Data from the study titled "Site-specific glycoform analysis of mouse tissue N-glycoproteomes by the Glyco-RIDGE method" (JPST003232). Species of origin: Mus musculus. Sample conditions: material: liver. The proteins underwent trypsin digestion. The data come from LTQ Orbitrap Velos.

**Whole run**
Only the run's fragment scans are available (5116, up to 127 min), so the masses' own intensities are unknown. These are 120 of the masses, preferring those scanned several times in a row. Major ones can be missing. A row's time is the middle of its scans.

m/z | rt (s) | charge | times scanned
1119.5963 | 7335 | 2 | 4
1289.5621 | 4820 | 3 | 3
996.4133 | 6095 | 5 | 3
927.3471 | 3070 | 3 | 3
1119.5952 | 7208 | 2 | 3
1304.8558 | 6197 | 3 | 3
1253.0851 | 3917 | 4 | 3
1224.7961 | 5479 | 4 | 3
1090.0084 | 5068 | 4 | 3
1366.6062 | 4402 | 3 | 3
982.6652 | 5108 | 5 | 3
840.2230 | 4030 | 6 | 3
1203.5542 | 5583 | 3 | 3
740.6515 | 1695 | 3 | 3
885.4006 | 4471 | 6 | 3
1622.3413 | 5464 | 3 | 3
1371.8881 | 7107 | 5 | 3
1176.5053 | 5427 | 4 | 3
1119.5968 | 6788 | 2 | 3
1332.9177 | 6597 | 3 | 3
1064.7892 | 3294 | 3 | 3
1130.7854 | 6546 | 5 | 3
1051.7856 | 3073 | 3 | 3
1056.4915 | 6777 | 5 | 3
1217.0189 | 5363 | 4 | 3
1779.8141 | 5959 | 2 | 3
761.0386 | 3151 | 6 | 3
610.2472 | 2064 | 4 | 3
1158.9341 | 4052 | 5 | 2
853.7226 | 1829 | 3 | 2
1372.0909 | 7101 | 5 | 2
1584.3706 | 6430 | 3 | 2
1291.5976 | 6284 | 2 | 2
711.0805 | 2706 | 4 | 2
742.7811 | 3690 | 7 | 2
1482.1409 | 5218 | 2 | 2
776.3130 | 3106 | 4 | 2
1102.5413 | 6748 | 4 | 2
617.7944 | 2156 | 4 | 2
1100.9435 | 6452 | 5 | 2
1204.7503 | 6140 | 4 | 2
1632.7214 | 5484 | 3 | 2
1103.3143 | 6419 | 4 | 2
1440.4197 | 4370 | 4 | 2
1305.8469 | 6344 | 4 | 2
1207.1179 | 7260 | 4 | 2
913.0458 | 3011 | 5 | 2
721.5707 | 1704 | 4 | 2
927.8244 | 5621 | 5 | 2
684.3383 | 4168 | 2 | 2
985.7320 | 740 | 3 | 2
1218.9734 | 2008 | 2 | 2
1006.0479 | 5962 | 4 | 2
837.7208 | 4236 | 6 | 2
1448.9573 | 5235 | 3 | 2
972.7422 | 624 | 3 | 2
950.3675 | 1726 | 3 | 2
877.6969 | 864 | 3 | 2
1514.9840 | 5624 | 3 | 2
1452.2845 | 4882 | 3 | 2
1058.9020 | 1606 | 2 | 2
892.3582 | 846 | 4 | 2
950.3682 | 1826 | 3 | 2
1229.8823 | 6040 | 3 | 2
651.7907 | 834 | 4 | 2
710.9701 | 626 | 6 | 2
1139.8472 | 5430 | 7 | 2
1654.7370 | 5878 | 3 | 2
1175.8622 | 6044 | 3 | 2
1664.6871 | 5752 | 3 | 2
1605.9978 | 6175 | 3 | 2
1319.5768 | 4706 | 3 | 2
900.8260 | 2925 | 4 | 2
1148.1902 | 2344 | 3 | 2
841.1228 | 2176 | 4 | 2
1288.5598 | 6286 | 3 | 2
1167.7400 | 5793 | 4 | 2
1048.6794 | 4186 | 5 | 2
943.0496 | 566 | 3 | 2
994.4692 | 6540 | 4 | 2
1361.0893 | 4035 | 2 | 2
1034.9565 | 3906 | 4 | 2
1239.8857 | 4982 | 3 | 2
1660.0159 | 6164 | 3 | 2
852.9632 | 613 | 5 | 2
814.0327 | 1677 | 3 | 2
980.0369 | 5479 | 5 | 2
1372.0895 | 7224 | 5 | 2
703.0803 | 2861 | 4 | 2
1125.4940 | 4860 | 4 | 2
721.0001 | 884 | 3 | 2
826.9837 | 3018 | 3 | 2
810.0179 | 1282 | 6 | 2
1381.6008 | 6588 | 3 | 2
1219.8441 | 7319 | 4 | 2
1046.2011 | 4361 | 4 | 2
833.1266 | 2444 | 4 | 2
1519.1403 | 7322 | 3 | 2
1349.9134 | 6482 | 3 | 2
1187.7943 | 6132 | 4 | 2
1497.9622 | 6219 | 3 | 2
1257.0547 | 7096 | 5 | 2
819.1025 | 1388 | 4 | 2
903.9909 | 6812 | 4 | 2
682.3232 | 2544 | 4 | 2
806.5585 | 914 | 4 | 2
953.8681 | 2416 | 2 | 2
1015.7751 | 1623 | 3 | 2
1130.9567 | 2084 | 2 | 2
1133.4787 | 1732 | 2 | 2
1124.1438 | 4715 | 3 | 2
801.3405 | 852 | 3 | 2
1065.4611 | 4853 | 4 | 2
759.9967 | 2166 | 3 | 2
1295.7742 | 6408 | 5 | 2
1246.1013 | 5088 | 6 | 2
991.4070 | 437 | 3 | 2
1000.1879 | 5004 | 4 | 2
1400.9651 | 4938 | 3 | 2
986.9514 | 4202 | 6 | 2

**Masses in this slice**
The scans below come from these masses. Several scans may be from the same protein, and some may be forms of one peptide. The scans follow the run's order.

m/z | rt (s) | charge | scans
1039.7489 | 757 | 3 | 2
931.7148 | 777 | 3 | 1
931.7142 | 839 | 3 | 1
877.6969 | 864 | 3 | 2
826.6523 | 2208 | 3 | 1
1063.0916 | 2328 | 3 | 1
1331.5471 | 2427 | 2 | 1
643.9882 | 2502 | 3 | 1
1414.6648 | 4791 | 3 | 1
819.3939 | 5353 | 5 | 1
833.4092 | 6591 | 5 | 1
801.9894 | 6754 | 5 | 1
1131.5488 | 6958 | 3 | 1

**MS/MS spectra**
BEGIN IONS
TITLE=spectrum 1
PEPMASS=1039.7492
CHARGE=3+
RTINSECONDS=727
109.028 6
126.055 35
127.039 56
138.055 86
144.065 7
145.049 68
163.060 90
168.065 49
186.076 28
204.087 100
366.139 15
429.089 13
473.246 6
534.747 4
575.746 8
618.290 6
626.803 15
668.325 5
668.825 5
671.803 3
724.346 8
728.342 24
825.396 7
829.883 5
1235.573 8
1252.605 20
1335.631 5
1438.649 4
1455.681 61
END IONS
Possible peptides:
1) IAN[+1864.6342]ETGGHGSGPR | 90%
From: Beta-glucuronidase (Gusb, P12265)
Annotated peaks:
y5 473.246
y8 724.346
y9 825.396
y11^2+ 534.747
ox HexNAc fragment 138.055
ox HexNAc fragment 144.065
ox HexNAc-2H2O 168.065
ox HexNAc-H2O 186.076
ox HexNAc 204.087
ox HexHexNAc 366.139
Y0^2+ 626.803
Y1^2+ 728.342
Y2^2+ 829.883
Y0 1252.605
Y1 1455.681

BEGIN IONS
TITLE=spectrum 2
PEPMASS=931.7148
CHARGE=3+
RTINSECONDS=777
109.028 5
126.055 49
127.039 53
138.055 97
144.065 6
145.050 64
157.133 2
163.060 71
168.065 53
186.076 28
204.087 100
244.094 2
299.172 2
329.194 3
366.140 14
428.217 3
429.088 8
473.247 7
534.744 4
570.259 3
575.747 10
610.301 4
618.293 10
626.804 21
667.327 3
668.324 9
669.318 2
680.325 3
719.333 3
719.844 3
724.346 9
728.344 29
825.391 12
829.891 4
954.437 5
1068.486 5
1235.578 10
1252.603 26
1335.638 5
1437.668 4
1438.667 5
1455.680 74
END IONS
Possible peptides:
1) IAN[+1540.5285]ETGGHGSGPR | 90%
From: Beta-glucuronidase (Gusb, P12265)
Annotated peaks:
y3 329.194
y5 473.247
y6 610.301
y7 667.327
y8 724.346
y9 825.391
y10 954.437
y11 1068.486
y11^2+ 534.744
y12^2+ 570.259
b3 299.172
b4 428.217
a2 157.133
ox HexNAc fragment 138.055
ox HexNAc fragment 144.065
ox HexNAc-2H2O 168.065
ox HexNAc-H2O 186.076
ox HexNAc 204.087
ox HexHexNAc 366.140
Y0^2+ 626.804
Y1^2+ 728.344
Y2^2+ 829.891
Y0 1252.603
Y1 1455.680
int(NE) 244.094

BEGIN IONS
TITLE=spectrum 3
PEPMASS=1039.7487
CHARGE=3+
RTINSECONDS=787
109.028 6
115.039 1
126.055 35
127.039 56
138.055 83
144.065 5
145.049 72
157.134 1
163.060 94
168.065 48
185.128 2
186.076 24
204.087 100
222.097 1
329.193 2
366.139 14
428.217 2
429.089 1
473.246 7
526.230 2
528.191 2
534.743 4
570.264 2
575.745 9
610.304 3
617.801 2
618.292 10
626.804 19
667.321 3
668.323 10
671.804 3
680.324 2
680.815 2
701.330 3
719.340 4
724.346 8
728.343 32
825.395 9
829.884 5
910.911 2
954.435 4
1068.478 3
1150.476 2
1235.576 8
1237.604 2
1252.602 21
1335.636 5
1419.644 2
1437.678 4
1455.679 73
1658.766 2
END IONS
Possible peptides:
1) IAN[+1864.6342]ETGGHGSGPR | 90%
From: Beta-glucuronidase (Gusb, P12265)
Annotated peaks:
y3 329.193
y5 473.246
y6 610.304
y7 667.321
y8 724.346
y9 825.395
y10 954.435
y11 1068.478
y11^2+ 534.743
y12^2+ 570.264
b2 185.128
b4 428.217
y11-NH3^2+ 526.230
a2 157.134
ox HexNAc fragment 138.055
ox HexNAc fragment 144.065
ox HexNAc-2H2O 168.065
ox HexNAc-H2O 186.076
ox HexNAc 204.087
ox HexHexNAc 366.139
ox Hex2HexNAc 528.191
Y0^2+ 626.804
Y1^2+ 728.343
Y2^2+ 829.884
Y3^2+ 910.911
Y0 1252.602
Y1 1455.679
Y2 1658.766

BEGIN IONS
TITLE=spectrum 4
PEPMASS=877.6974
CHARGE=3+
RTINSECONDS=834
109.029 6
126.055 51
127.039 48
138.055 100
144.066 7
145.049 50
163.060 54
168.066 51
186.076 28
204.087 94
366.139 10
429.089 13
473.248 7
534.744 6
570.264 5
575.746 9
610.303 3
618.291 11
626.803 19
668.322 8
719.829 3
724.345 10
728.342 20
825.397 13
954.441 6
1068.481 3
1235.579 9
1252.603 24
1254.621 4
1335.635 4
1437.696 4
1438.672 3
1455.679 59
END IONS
Possible peptides:
1) IAN[+1378.4757]ETGGHGSGPR | 90%
From: Beta-glucuronidase (Gusb, P12265)
Annotated peaks:
y5 473.248
y6 610.303
y8 724.345
y9 825.397
y10 954.441
y11 1068.481
y11^2+ 534.744
y12^2+ 570.264
ox HexNAc fragment 138.055
ox HexNAc fragment 144.066
ox HexNAc-2H2O 168.066
ox HexNAc-H2O 186.076
ox HexNAc 204.087
ox HexHexNAc 366.139
Y0^2+ 626.803
Y1^2+ 728.342
Y0 1252.603
Y1 1455.679

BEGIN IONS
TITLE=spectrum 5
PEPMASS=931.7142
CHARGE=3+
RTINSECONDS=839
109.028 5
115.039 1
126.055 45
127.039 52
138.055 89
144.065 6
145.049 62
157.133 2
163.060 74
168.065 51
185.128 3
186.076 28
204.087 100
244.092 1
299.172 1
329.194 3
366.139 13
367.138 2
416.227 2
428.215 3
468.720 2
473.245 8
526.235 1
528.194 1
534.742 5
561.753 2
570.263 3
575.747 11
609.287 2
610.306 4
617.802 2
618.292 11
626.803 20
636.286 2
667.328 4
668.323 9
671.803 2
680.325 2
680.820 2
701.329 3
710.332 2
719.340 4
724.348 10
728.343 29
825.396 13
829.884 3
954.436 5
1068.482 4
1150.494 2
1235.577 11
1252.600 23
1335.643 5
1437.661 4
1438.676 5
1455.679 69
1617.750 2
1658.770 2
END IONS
Possible peptides:
1) IAN[+1540.5285]ETGGHGSGPR | 90%
From: Beta-glucuronidase (Gusb, P12265)
Annotated peaks:
y3 329.194
y4 416.227
y5 473.245
y6 610.306
y7 667.328
y8 724.348
y9 825.396
y10 954.436
y11 1068.482
y11^2+ 534.742
y12^2+ 570.263
b2 185.128
b3 299.172
b4 428.215
y10-H2O^2+ 468.720
y11-NH3^2+ 526.235
y12-NH3^2+ 561.753
a2 157.133
ox HexNAc fragment 138.055
ox HexNAc fragment 144.065
ox HexNAc-2H2O 168.065
ox HexNAc-H2O 186.076
ox HexNAc 204.087
ox HexHexNAc 366.139
ox Hex2HexNAc 528.194
Y0^2+ 626.803
Y1^2+ 728.343
Y2^2+ 829.884
Y0 1252.600
Y1 1455.679
Y2 1658.770
int(NE) 244.092

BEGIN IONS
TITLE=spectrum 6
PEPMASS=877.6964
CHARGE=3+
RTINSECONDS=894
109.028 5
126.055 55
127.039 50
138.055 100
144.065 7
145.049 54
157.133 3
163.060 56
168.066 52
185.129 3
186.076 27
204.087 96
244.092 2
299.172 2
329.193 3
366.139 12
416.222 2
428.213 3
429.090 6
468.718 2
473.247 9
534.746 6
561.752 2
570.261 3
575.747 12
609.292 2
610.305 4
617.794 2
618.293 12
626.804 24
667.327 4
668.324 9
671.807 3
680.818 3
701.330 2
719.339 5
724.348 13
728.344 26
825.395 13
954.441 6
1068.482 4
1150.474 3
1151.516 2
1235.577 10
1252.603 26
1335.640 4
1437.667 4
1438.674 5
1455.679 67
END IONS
Possible peptides:
1) IAN[+1378.4757]ETGGHGSGPR | 90%
From: Beta-glucuronidase (Gusb, P12265)
Annotated peaks:
y3 329.193
y4 416.222
y5 473.247
y6 610.305
y7 667.327
y8 724.348
y9 825.395
y10 954.441
y11 1068.482
y11^2+ 534.746
y12^2+ 570.261
b2 185.129
b3 299.172
b4 428.213
y10-H2O^2+ 468.718
y12-NH3^2+ 561.752
a2 157.133
ox HexNAc fragment 138.055
ox HexNAc fragment 144.065
ox HexNAc-2H2O 168.066
ox HexNAc-H2O 186.076
ox HexNAc 204.087
ox HexHexNAc 366.139
Y0^2+ 626.804
Y1^2+ 728.344
Y0 1252.603
Y1 1455.679
int(NE) 244.092

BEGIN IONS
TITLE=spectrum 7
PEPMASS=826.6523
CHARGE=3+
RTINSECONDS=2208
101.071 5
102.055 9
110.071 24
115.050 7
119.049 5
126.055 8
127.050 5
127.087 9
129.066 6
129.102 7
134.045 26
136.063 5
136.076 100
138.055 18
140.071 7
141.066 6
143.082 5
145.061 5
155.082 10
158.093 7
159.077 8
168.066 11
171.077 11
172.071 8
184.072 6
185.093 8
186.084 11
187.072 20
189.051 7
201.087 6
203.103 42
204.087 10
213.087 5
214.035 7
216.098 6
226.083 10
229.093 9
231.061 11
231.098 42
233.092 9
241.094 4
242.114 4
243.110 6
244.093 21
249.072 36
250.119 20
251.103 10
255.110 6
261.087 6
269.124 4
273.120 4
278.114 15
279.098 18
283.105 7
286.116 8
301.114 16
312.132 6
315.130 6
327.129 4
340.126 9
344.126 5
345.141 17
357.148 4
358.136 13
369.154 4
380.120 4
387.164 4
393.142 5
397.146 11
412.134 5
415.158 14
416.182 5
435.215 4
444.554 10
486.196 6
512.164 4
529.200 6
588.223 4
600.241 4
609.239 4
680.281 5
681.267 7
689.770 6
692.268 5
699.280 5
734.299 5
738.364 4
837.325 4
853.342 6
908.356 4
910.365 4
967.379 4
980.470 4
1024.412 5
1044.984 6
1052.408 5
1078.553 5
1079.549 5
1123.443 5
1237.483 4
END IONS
Possible peptides:
1) TENAGDQHGGGGGGGSGAAGGGGGENYDD | 90%
From: Heterogeneous nuclear ribonucleoprotein L (Hnrnpl, Q8R081)
Annotated peaks:
y1 134.045
y2 249.072
y3 412.134
b2 231.098
b3 345.141
b4 416.182
b6 588.223
b8 853.342
b9 910.365
b10 967.379
b11 1024.412
b18^2+ 734.299
y2-H2O 231.061
b2-H2O 213.087
b3-H2O 327.129
b17-H2O^2+ 689.770
a2 203.103
int(GGG) 172.071
int(SGA) 216.098
int(GGGG) 229.093
int(NAG) 243.110
int(AGD) 244.093
int(GSGA) 273.120
int(GDQ) 301.114
int(ENA) 315.130
int(NAGD) 358.136
int(NYD) 393.142
immonium Q 101.071
immonium E 102.055
immonium H 110.071
immonium Y 136.076

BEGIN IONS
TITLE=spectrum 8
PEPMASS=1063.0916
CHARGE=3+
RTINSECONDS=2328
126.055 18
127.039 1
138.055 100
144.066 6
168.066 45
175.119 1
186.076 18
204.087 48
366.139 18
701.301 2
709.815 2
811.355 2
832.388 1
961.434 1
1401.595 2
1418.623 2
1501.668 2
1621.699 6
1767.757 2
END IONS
Possible peptides:
1) NN[+1768.6395]QTEC[+57.0215]FNHVR | 90%
From: Semaphorin-4G (Sema4g, Q9WUH7)
Annotated peaks:
y1 175.119
y6 832.388
y7 961.434
ox HexNAc fragment 138.055
ox HexNAc fragment 144.066
ox HexNAc-2H2O 168.066
ox HexNAc-H2O 186.076
ox HexNAc 204.087
ox HexHexNAc 366.139
Y0^2+ 709.815
Y1^2+ 811.355
Y0 1418.623
Y1 1621.699
Y1+Fuc 1767.757

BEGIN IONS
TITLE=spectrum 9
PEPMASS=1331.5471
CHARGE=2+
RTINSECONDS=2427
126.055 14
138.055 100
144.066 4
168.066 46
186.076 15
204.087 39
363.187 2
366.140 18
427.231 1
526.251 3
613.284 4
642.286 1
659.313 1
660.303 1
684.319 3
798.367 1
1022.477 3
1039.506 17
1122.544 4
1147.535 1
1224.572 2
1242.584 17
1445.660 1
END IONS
Possible peptides:
1) AGIN[+1622.5816]ASYSEK | 90%
From: Cation-independent mannose-6-phosphate receptor (Igf2r, Q07113)
Annotated peaks:
y3 363.187
y4 526.251
y5 613.284
y6 684.319
y7 798.367
b5 427.231
b7-H2O 659.313
b7-NH3 660.303
ox HexNAc fragment 138.055
ox HexNAc fragment 144.066
ox HexNAc-2H2O 168.066
ox HexNAc-H2O 186.076
ox HexNAc 204.087
ox HexHexNAc 366.140
Y0 1039.506
Y1 1242.584
Y2 1445.660

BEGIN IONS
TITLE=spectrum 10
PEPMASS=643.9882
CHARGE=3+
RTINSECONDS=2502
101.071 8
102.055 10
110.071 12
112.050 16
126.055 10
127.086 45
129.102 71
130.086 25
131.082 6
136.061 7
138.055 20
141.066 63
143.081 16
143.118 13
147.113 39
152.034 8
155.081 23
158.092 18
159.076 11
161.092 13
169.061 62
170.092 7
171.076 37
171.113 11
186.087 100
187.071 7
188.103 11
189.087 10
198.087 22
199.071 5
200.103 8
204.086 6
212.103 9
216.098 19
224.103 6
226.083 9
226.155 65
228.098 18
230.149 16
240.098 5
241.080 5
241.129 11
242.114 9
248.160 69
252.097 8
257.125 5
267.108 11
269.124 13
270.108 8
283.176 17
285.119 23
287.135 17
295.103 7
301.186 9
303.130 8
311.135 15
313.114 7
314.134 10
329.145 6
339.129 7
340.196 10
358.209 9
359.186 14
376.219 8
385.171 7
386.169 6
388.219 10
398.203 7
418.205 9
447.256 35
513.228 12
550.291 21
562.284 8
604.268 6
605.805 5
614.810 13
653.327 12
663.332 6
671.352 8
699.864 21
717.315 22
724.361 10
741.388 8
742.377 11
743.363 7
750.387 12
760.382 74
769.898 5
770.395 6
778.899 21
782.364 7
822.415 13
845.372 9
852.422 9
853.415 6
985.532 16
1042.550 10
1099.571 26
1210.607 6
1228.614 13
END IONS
Possible peptides:
1) ANTSGTGLEGGPKPTDAQTK | 99%
From: Tether containing UBX domain for GLUT4 (Aspscr1, Q8VBT9)
Annotated peaks:
y1 147.113
y2 248.160
y3 376.219
y4 447.256
y5 562.284
y6 663.332
y7 760.382
y9 985.532
y10 1042.550
y11 1099.571
y11^2+ 550.291
y12 1228.614
y12^2+ 614.810
y13^2+ 671.352
y14^2+ 699.864
y15^2+ 750.387
y16^2+ 778.899
y17^2+ 822.415
b2 186.087
b3 287.135
y1-H2O 129.102
y1-NH3 130.086
y2-H2O 230.149
y3-H2O 358.209
y7-H2O 742.377
y7-NH3 743.363
y12-H2O 1210.607
y12-H2O^2+ 605.805
y15-H2O^2+ 741.388
y16-H2O^2+ 769.898
b2-NH3 169.061
b3-H2O 269.124
b3-NH3 270.108
a2 158.092
int(GP-CO) 127.086
int(GT-CO) 131.082
int(GT-H2O) 141.066
int(GL-CO) 143.118
int(GP) 155.081
int(GT) 159.076
int(TS-CO) 161.092
int(TS-H2O) 171.076
int(GL) 171.113
int(EG) 187.071
int(NT-CO) 188.103
int(TS) 189.087
int(NT-H2O) 198.087
int(AQ) 200.103
int(GGP) 212.103
int(NT) 216.098
int(PK) 226.155
int(GPK) 283.176
int(NTS-H2O) 285.119
int(NTS) 303.130
int(PTD) 314.134
int(GGPK) 340.196
int(PTDA) 385.171
int(PTDAQ) 513.228
immonium Q 101.071
immonium E 102.055
y16-H2O^2+ isotope 770.395

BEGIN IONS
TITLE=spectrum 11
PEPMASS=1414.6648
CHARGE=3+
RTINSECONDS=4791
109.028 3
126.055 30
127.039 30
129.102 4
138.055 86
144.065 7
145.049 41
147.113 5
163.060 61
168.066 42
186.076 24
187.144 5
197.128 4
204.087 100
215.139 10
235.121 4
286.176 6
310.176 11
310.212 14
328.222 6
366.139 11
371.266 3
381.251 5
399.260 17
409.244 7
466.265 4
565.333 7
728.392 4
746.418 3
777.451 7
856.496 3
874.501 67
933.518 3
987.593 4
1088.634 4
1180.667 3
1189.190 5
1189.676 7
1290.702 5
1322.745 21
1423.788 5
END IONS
Possible peptides: no peptide assigned

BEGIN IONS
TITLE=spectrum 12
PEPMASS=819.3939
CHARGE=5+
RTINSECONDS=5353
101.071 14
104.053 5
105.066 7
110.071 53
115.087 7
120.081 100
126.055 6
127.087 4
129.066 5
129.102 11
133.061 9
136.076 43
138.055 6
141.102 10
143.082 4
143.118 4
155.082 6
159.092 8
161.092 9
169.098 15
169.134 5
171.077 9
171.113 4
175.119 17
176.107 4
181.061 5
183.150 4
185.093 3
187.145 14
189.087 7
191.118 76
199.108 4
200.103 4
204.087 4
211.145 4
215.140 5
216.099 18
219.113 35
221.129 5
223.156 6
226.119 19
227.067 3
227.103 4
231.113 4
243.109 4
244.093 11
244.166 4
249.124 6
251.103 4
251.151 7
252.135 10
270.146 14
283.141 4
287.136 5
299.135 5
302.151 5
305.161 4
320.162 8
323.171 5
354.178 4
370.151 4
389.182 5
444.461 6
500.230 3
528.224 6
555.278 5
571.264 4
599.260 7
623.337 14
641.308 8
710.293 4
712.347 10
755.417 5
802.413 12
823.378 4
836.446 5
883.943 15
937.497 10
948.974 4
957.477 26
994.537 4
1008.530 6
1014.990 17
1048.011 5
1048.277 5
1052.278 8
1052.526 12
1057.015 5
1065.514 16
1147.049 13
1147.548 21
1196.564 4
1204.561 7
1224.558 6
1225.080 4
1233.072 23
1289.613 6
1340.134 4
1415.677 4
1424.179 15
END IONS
Possible peptides:
1) AFTSQASATMHLPATIGDYTDFYSSRQHATNVGIMFR | 99%
From: Fumarylacetoacetase (Fah, P35505)
Annotated peaks:
y1 175.119
y5 623.337
y7 836.446
y8 937.497
y9 1008.530
y14^2+ 802.413
y15^2+ 883.943
y16^2+ 957.477
y17^2+ 1014.990
y18^2+ 1065.514
y19^2+ 1147.049
y20^2+ 1204.561
y21^2+ 1233.072
y22^2+ 1289.613
y23^2+ 1340.134
y25^2+ 1424.179
b2 219.113
b3 320.162
y2-NH3 305.161
y21-NH3^2+ 1224.558
y25-NH3^2+ 1415.677
b3-H2O 302.151
b4-H2O 389.182
a2 191.118
int(PA-CO) 141.102
int(IG-CO) 143.118
int(TS-CO) 161.092
int(PA) 169.098
int(TS-H2O) 171.077
int(IG) 171.113
int(LP-CO) 183.150
int(TI-CO) 187.145
int(TS) 189.087
int(QA) 200.103
int(LP) 211.145
int(TI) 215.140
int(SQ) 216.099
int(FT-CO) 221.129
int(HL-CO) 223.156
int(FT-H2O) 231.113
int(FT) 249.124
int(YS) 251.103
int(HL) 251.151
int(PAT-H2O) 252.135
int(PAT) 270.146
int(SQA) 287.136
int(PATIGD) 555.278
immonium Q 101.071
immonium M 104.053
immonium H 110.071
immonium F 120.081
immonium Y 136.076
y19^2+ isotope 1147.548

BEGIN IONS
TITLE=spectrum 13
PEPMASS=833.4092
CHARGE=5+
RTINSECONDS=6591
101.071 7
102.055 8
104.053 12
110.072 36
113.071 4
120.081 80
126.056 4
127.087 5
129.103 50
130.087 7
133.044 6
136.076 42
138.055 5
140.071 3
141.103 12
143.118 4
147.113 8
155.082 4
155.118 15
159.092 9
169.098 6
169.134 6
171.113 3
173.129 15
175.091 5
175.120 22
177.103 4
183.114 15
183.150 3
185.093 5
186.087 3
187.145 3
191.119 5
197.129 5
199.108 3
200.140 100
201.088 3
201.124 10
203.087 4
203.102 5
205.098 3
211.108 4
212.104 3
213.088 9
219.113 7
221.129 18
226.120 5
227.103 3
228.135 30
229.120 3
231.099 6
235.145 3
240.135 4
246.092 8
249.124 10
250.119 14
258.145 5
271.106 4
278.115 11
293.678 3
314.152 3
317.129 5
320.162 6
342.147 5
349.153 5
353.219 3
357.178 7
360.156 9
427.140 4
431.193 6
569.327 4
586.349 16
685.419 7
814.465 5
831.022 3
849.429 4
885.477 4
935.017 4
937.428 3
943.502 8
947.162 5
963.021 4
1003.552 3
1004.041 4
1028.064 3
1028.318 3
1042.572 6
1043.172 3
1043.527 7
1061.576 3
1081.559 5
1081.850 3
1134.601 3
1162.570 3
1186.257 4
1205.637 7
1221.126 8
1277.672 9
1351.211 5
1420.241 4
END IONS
Possible peptides:
1) NIETFAMNIC[+57.0215]EHFLSSFNHVTRAHVYVEEVPWKR as its M+2 isotope | 80%
2) NIETFAMN[+0.9840]IC[+57.0215]EHFLSSFNHVTRAHVYVEEVPWKR as its M+1 isotope | 20%
The extra dalton could be deamidation or an isotope peak.
From: Uricase (Uox, P25688)
Annotated peaks under the best match:
y1 175.120
y4 586.349
y4^2+ 293.678
y5 685.419
y6 814.465
y7 943.502
y8 1042.572
y9 1205.637
y14^2+ 885.477
y15^2+ 935.017
y16^2+ 1003.552
y20^2+ 1221.126
y21^2+ 1277.672
y22^2+ 1351.211
y28^3+ 1162.570
y29^3+ 1186.257
b2 228.135
b3 357.178
y4-NH3 569.327
b2-NH3 211.108
a2 200.140
int(VP-CO) 169.134
int(LS-CO) 173.129
int(AM-CO) 175.091
int(LS-H2O) 183.114
int(FA-CO) 191.119
int(VP) 197.129
int(LS) 201.124
int(AM) 203.087
int(ET-CO) 203.102
int(ET-H2O) 213.088
int(FA) 219.113
int(TF-CO) 221.129
int(VE) 229.120
int(ET) 231.099
int(MN) 246.092
int(TF) 249.124
int(AMN) 317.129
int(TFA) 320.162
int(SFN) 349.153
int(C[+57.0215]EH) 427.140
immonium E 102.055
immonium M 104.053
immonium H 110.072
immonium F 120.081
immonium C(cam) 133.044
immonium Y 136.076
immonium W 159.092

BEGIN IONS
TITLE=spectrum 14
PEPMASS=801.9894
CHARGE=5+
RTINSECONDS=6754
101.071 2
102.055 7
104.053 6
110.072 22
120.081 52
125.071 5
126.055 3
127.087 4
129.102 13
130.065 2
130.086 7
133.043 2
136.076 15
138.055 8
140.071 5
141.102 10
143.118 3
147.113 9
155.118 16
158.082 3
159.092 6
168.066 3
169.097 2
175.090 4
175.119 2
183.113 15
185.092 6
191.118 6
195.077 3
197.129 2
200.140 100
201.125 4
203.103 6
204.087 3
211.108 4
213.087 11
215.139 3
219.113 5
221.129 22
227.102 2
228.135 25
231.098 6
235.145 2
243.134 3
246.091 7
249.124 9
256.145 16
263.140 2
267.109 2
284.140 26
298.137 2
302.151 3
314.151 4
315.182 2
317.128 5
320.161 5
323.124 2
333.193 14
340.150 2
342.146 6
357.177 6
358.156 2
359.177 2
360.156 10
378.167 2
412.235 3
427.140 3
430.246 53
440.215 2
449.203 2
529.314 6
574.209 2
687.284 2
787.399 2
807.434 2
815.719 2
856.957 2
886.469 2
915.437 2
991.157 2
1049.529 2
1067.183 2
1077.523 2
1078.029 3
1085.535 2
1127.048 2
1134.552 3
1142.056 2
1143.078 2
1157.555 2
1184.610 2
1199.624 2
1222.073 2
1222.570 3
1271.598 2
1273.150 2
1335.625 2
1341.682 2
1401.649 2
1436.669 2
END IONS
Possible peptides:
1) NIETFAMNIC[+57.0215]EHFLSSFNHVTRAHVYVEEVPWK as its M+1 isotope | 98%
From: Uricase (Uox, P25688)
Annotated peaks:
y1 147.113
y2 333.193
y3 430.246
y4 529.314
y6 787.399
y7 886.469
y8 1049.529
y13^2+ 807.434
y14^2+ 856.957
y19^2+ 1143.078
y20^2+ 1199.624
y21^2+ 1273.150
y22^2+ 1341.682
y24^3+ 991.157
b2 228.135
b3 357.177
y1-H2O 129.102
y1-NH3 130.086
y2-H2O 315.182
y3-H2O 412.235
b2-NH3 211.108
b3-NH3 340.150
b4-H2O 440.215
a2 200.140
int(LS-H2O) 183.113
int(FA-CO) 191.118
int(VP) 197.129
int(LS) 201.125
int(ET-CO) 203.103
int(ET-H2O) 213.087
int(IE-CO) 215.139
int(FA) 219.113
int(TF-CO) 221.129
int(ET) 231.098
int(VY-CO) 235.145
int(IE) 243.134
int(MN) 246.091
int(TF) 249.124
int(PW-CO) 256.145
int(VY) 263.140
int(EH) 267.109
int(PW) 284.140
int(TFA-H2O) 302.151
int(AMN) 317.128
int(TFA) 320.161
int(MNI) 359.177
int(ETF-H2O) 360.156
int(ETF) 378.167
int(C[+57.0215]EH) 427.140
int(ETFA) 449.203
int(C[+57.0215]EHF) 574.209
immonium E 102.055
immonium M 104.053
immonium H 110.072
immonium F 120.081
immonium C(cam) 133.043
immonium Y 136.076
immonium W 159.092

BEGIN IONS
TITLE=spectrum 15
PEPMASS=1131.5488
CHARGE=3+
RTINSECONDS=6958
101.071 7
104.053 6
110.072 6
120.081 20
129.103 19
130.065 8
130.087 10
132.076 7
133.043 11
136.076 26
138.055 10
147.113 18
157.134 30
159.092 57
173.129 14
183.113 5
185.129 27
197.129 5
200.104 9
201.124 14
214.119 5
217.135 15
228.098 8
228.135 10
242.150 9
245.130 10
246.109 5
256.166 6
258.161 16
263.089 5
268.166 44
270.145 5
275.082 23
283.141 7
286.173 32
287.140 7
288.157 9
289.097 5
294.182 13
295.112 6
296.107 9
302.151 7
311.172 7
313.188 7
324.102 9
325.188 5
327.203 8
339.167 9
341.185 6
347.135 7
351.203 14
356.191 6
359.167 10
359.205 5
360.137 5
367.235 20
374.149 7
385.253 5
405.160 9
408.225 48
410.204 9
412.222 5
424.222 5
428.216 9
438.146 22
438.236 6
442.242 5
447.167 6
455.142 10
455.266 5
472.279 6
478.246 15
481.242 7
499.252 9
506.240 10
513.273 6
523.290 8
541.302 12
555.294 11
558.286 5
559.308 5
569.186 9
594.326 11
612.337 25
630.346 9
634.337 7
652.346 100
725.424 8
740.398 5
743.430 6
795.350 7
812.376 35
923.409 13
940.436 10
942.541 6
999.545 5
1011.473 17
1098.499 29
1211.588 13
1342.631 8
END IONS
Possible peptides:
1) AITVSSALQAGVVWVNC[+57.0215]YMMLSAQC[+57.0215]PFGGFK | 99%
From: Aldehyde dehydrogenase 1A1 (Aldh1a1, P24549)
Annotated peaks:
y1 147.113
y2 294.182
y3 351.203
y4 408.225
y5 555.294
y6 652.346
y7 812.376
y8 940.436
y9 1011.473
y9^2+ 506.240
y10 1098.499
y11 1211.588
y12 1342.631
b2 185.129
b3 286.173
b5 472.279
b6 559.308
b7 630.346
b8 743.430
b11 999.545
y1-H2O 129.103
y1-NH3 130.087
y7-NH3 795.350
y8-NH3 923.409
b3-H2O 268.166
b4-H2O 367.235
b6-H2O 541.302
b7-H2O 612.337
b8-H2O 725.424
a2 157.134
int(TV-CO) 173.129
int(TV-H2O) 183.113
int(QA) 200.104
int(TV) 201.124
int(VN) 214.119
int(PF-CO) 217.135
int(SSA-H2O) 228.098
int(AGV) 228.135
int(LQ) 242.150
int(PF) 245.130
int(SSA) 246.109
int(GVV) 256.166
int(MM) 263.089
int(TVS-H2O) 270.145
int(NC[+57.0215]) 275.082
int(TVS) 288.157
int(QC[+57.0215]) 289.097
int(YM) 295.112
int(C[+57.0215]Y-CO) 296.107
int(PFG) 302.151
int(ALQ) 313.188
int(C[+57.0215]Y) 324.102
int(AGVV) 327.203
int(QAGV) 356.191
int(VNC[+57.0215]) 374.149
int(C[+57.0215]PF) 405.160
int(NC[+57.0215]Y) 438.146
int(SAQC[+57.0215]) 447.167
int(C[+57.0215]YM) 455.142
int(NC[+57.0215]YM) 569.186
immonium Q 101.071
immonium M 104.053
immonium F 120.081
immonium C(cam) 133.043
immonium Y 136.076
immonium W 159.092

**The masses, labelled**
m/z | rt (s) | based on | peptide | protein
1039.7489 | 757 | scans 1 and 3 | IAN[+1864.6342]ETGGHGSGPR | Gusb
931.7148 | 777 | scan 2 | IAN[+1540.5285]ETGGHGSGPR | Gusb
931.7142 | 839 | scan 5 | IAN[+1540.5285]ETGGHGSGPR | Gusb
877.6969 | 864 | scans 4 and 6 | IAN[+1378.4757]ETGGHGSGPR | Gusb
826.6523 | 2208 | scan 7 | TENAGDQHGGGGGGGSGAAGGGGGENYDD | Hnrnpl
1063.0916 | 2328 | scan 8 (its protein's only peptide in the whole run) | NN[+1768.6395]QTEC[+57.0215]FNHVR | Sema4g (rests on one peptide)
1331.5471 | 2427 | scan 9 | AGIN[+1622.5816]ASYSEK | Igf2r
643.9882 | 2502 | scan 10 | ANTSGTGLEGGPKPTDAQTK | Aspscr1
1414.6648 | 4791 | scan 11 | unassigned | -
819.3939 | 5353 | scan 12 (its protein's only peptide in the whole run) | AFTSQASATMHLPATIGDYTDFYSSRQHATNVGIMFR | Fah (rests on one peptide)
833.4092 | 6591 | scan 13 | NIETFAMNIC[+57.0215]EHFLSSFNHVTRAHVYVEEVPWKR as its M+2 isotope (uncertain) | Uox
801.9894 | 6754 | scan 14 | NIETFAMNIC[+57.0215]EHFLSSFNHVTRAHVYVEEVPWK as its M+1 isotope | Uox
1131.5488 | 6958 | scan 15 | AITVSSALQAGVVWVNC[+57.0215]YMMLSAQC[+57.0215]PFGGFK | Aldh1a1

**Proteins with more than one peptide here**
- Scans 13 and 14: 2 peptides of Uricase (Uox, P25688). These scans cover residues 86-119 of its 303 residues.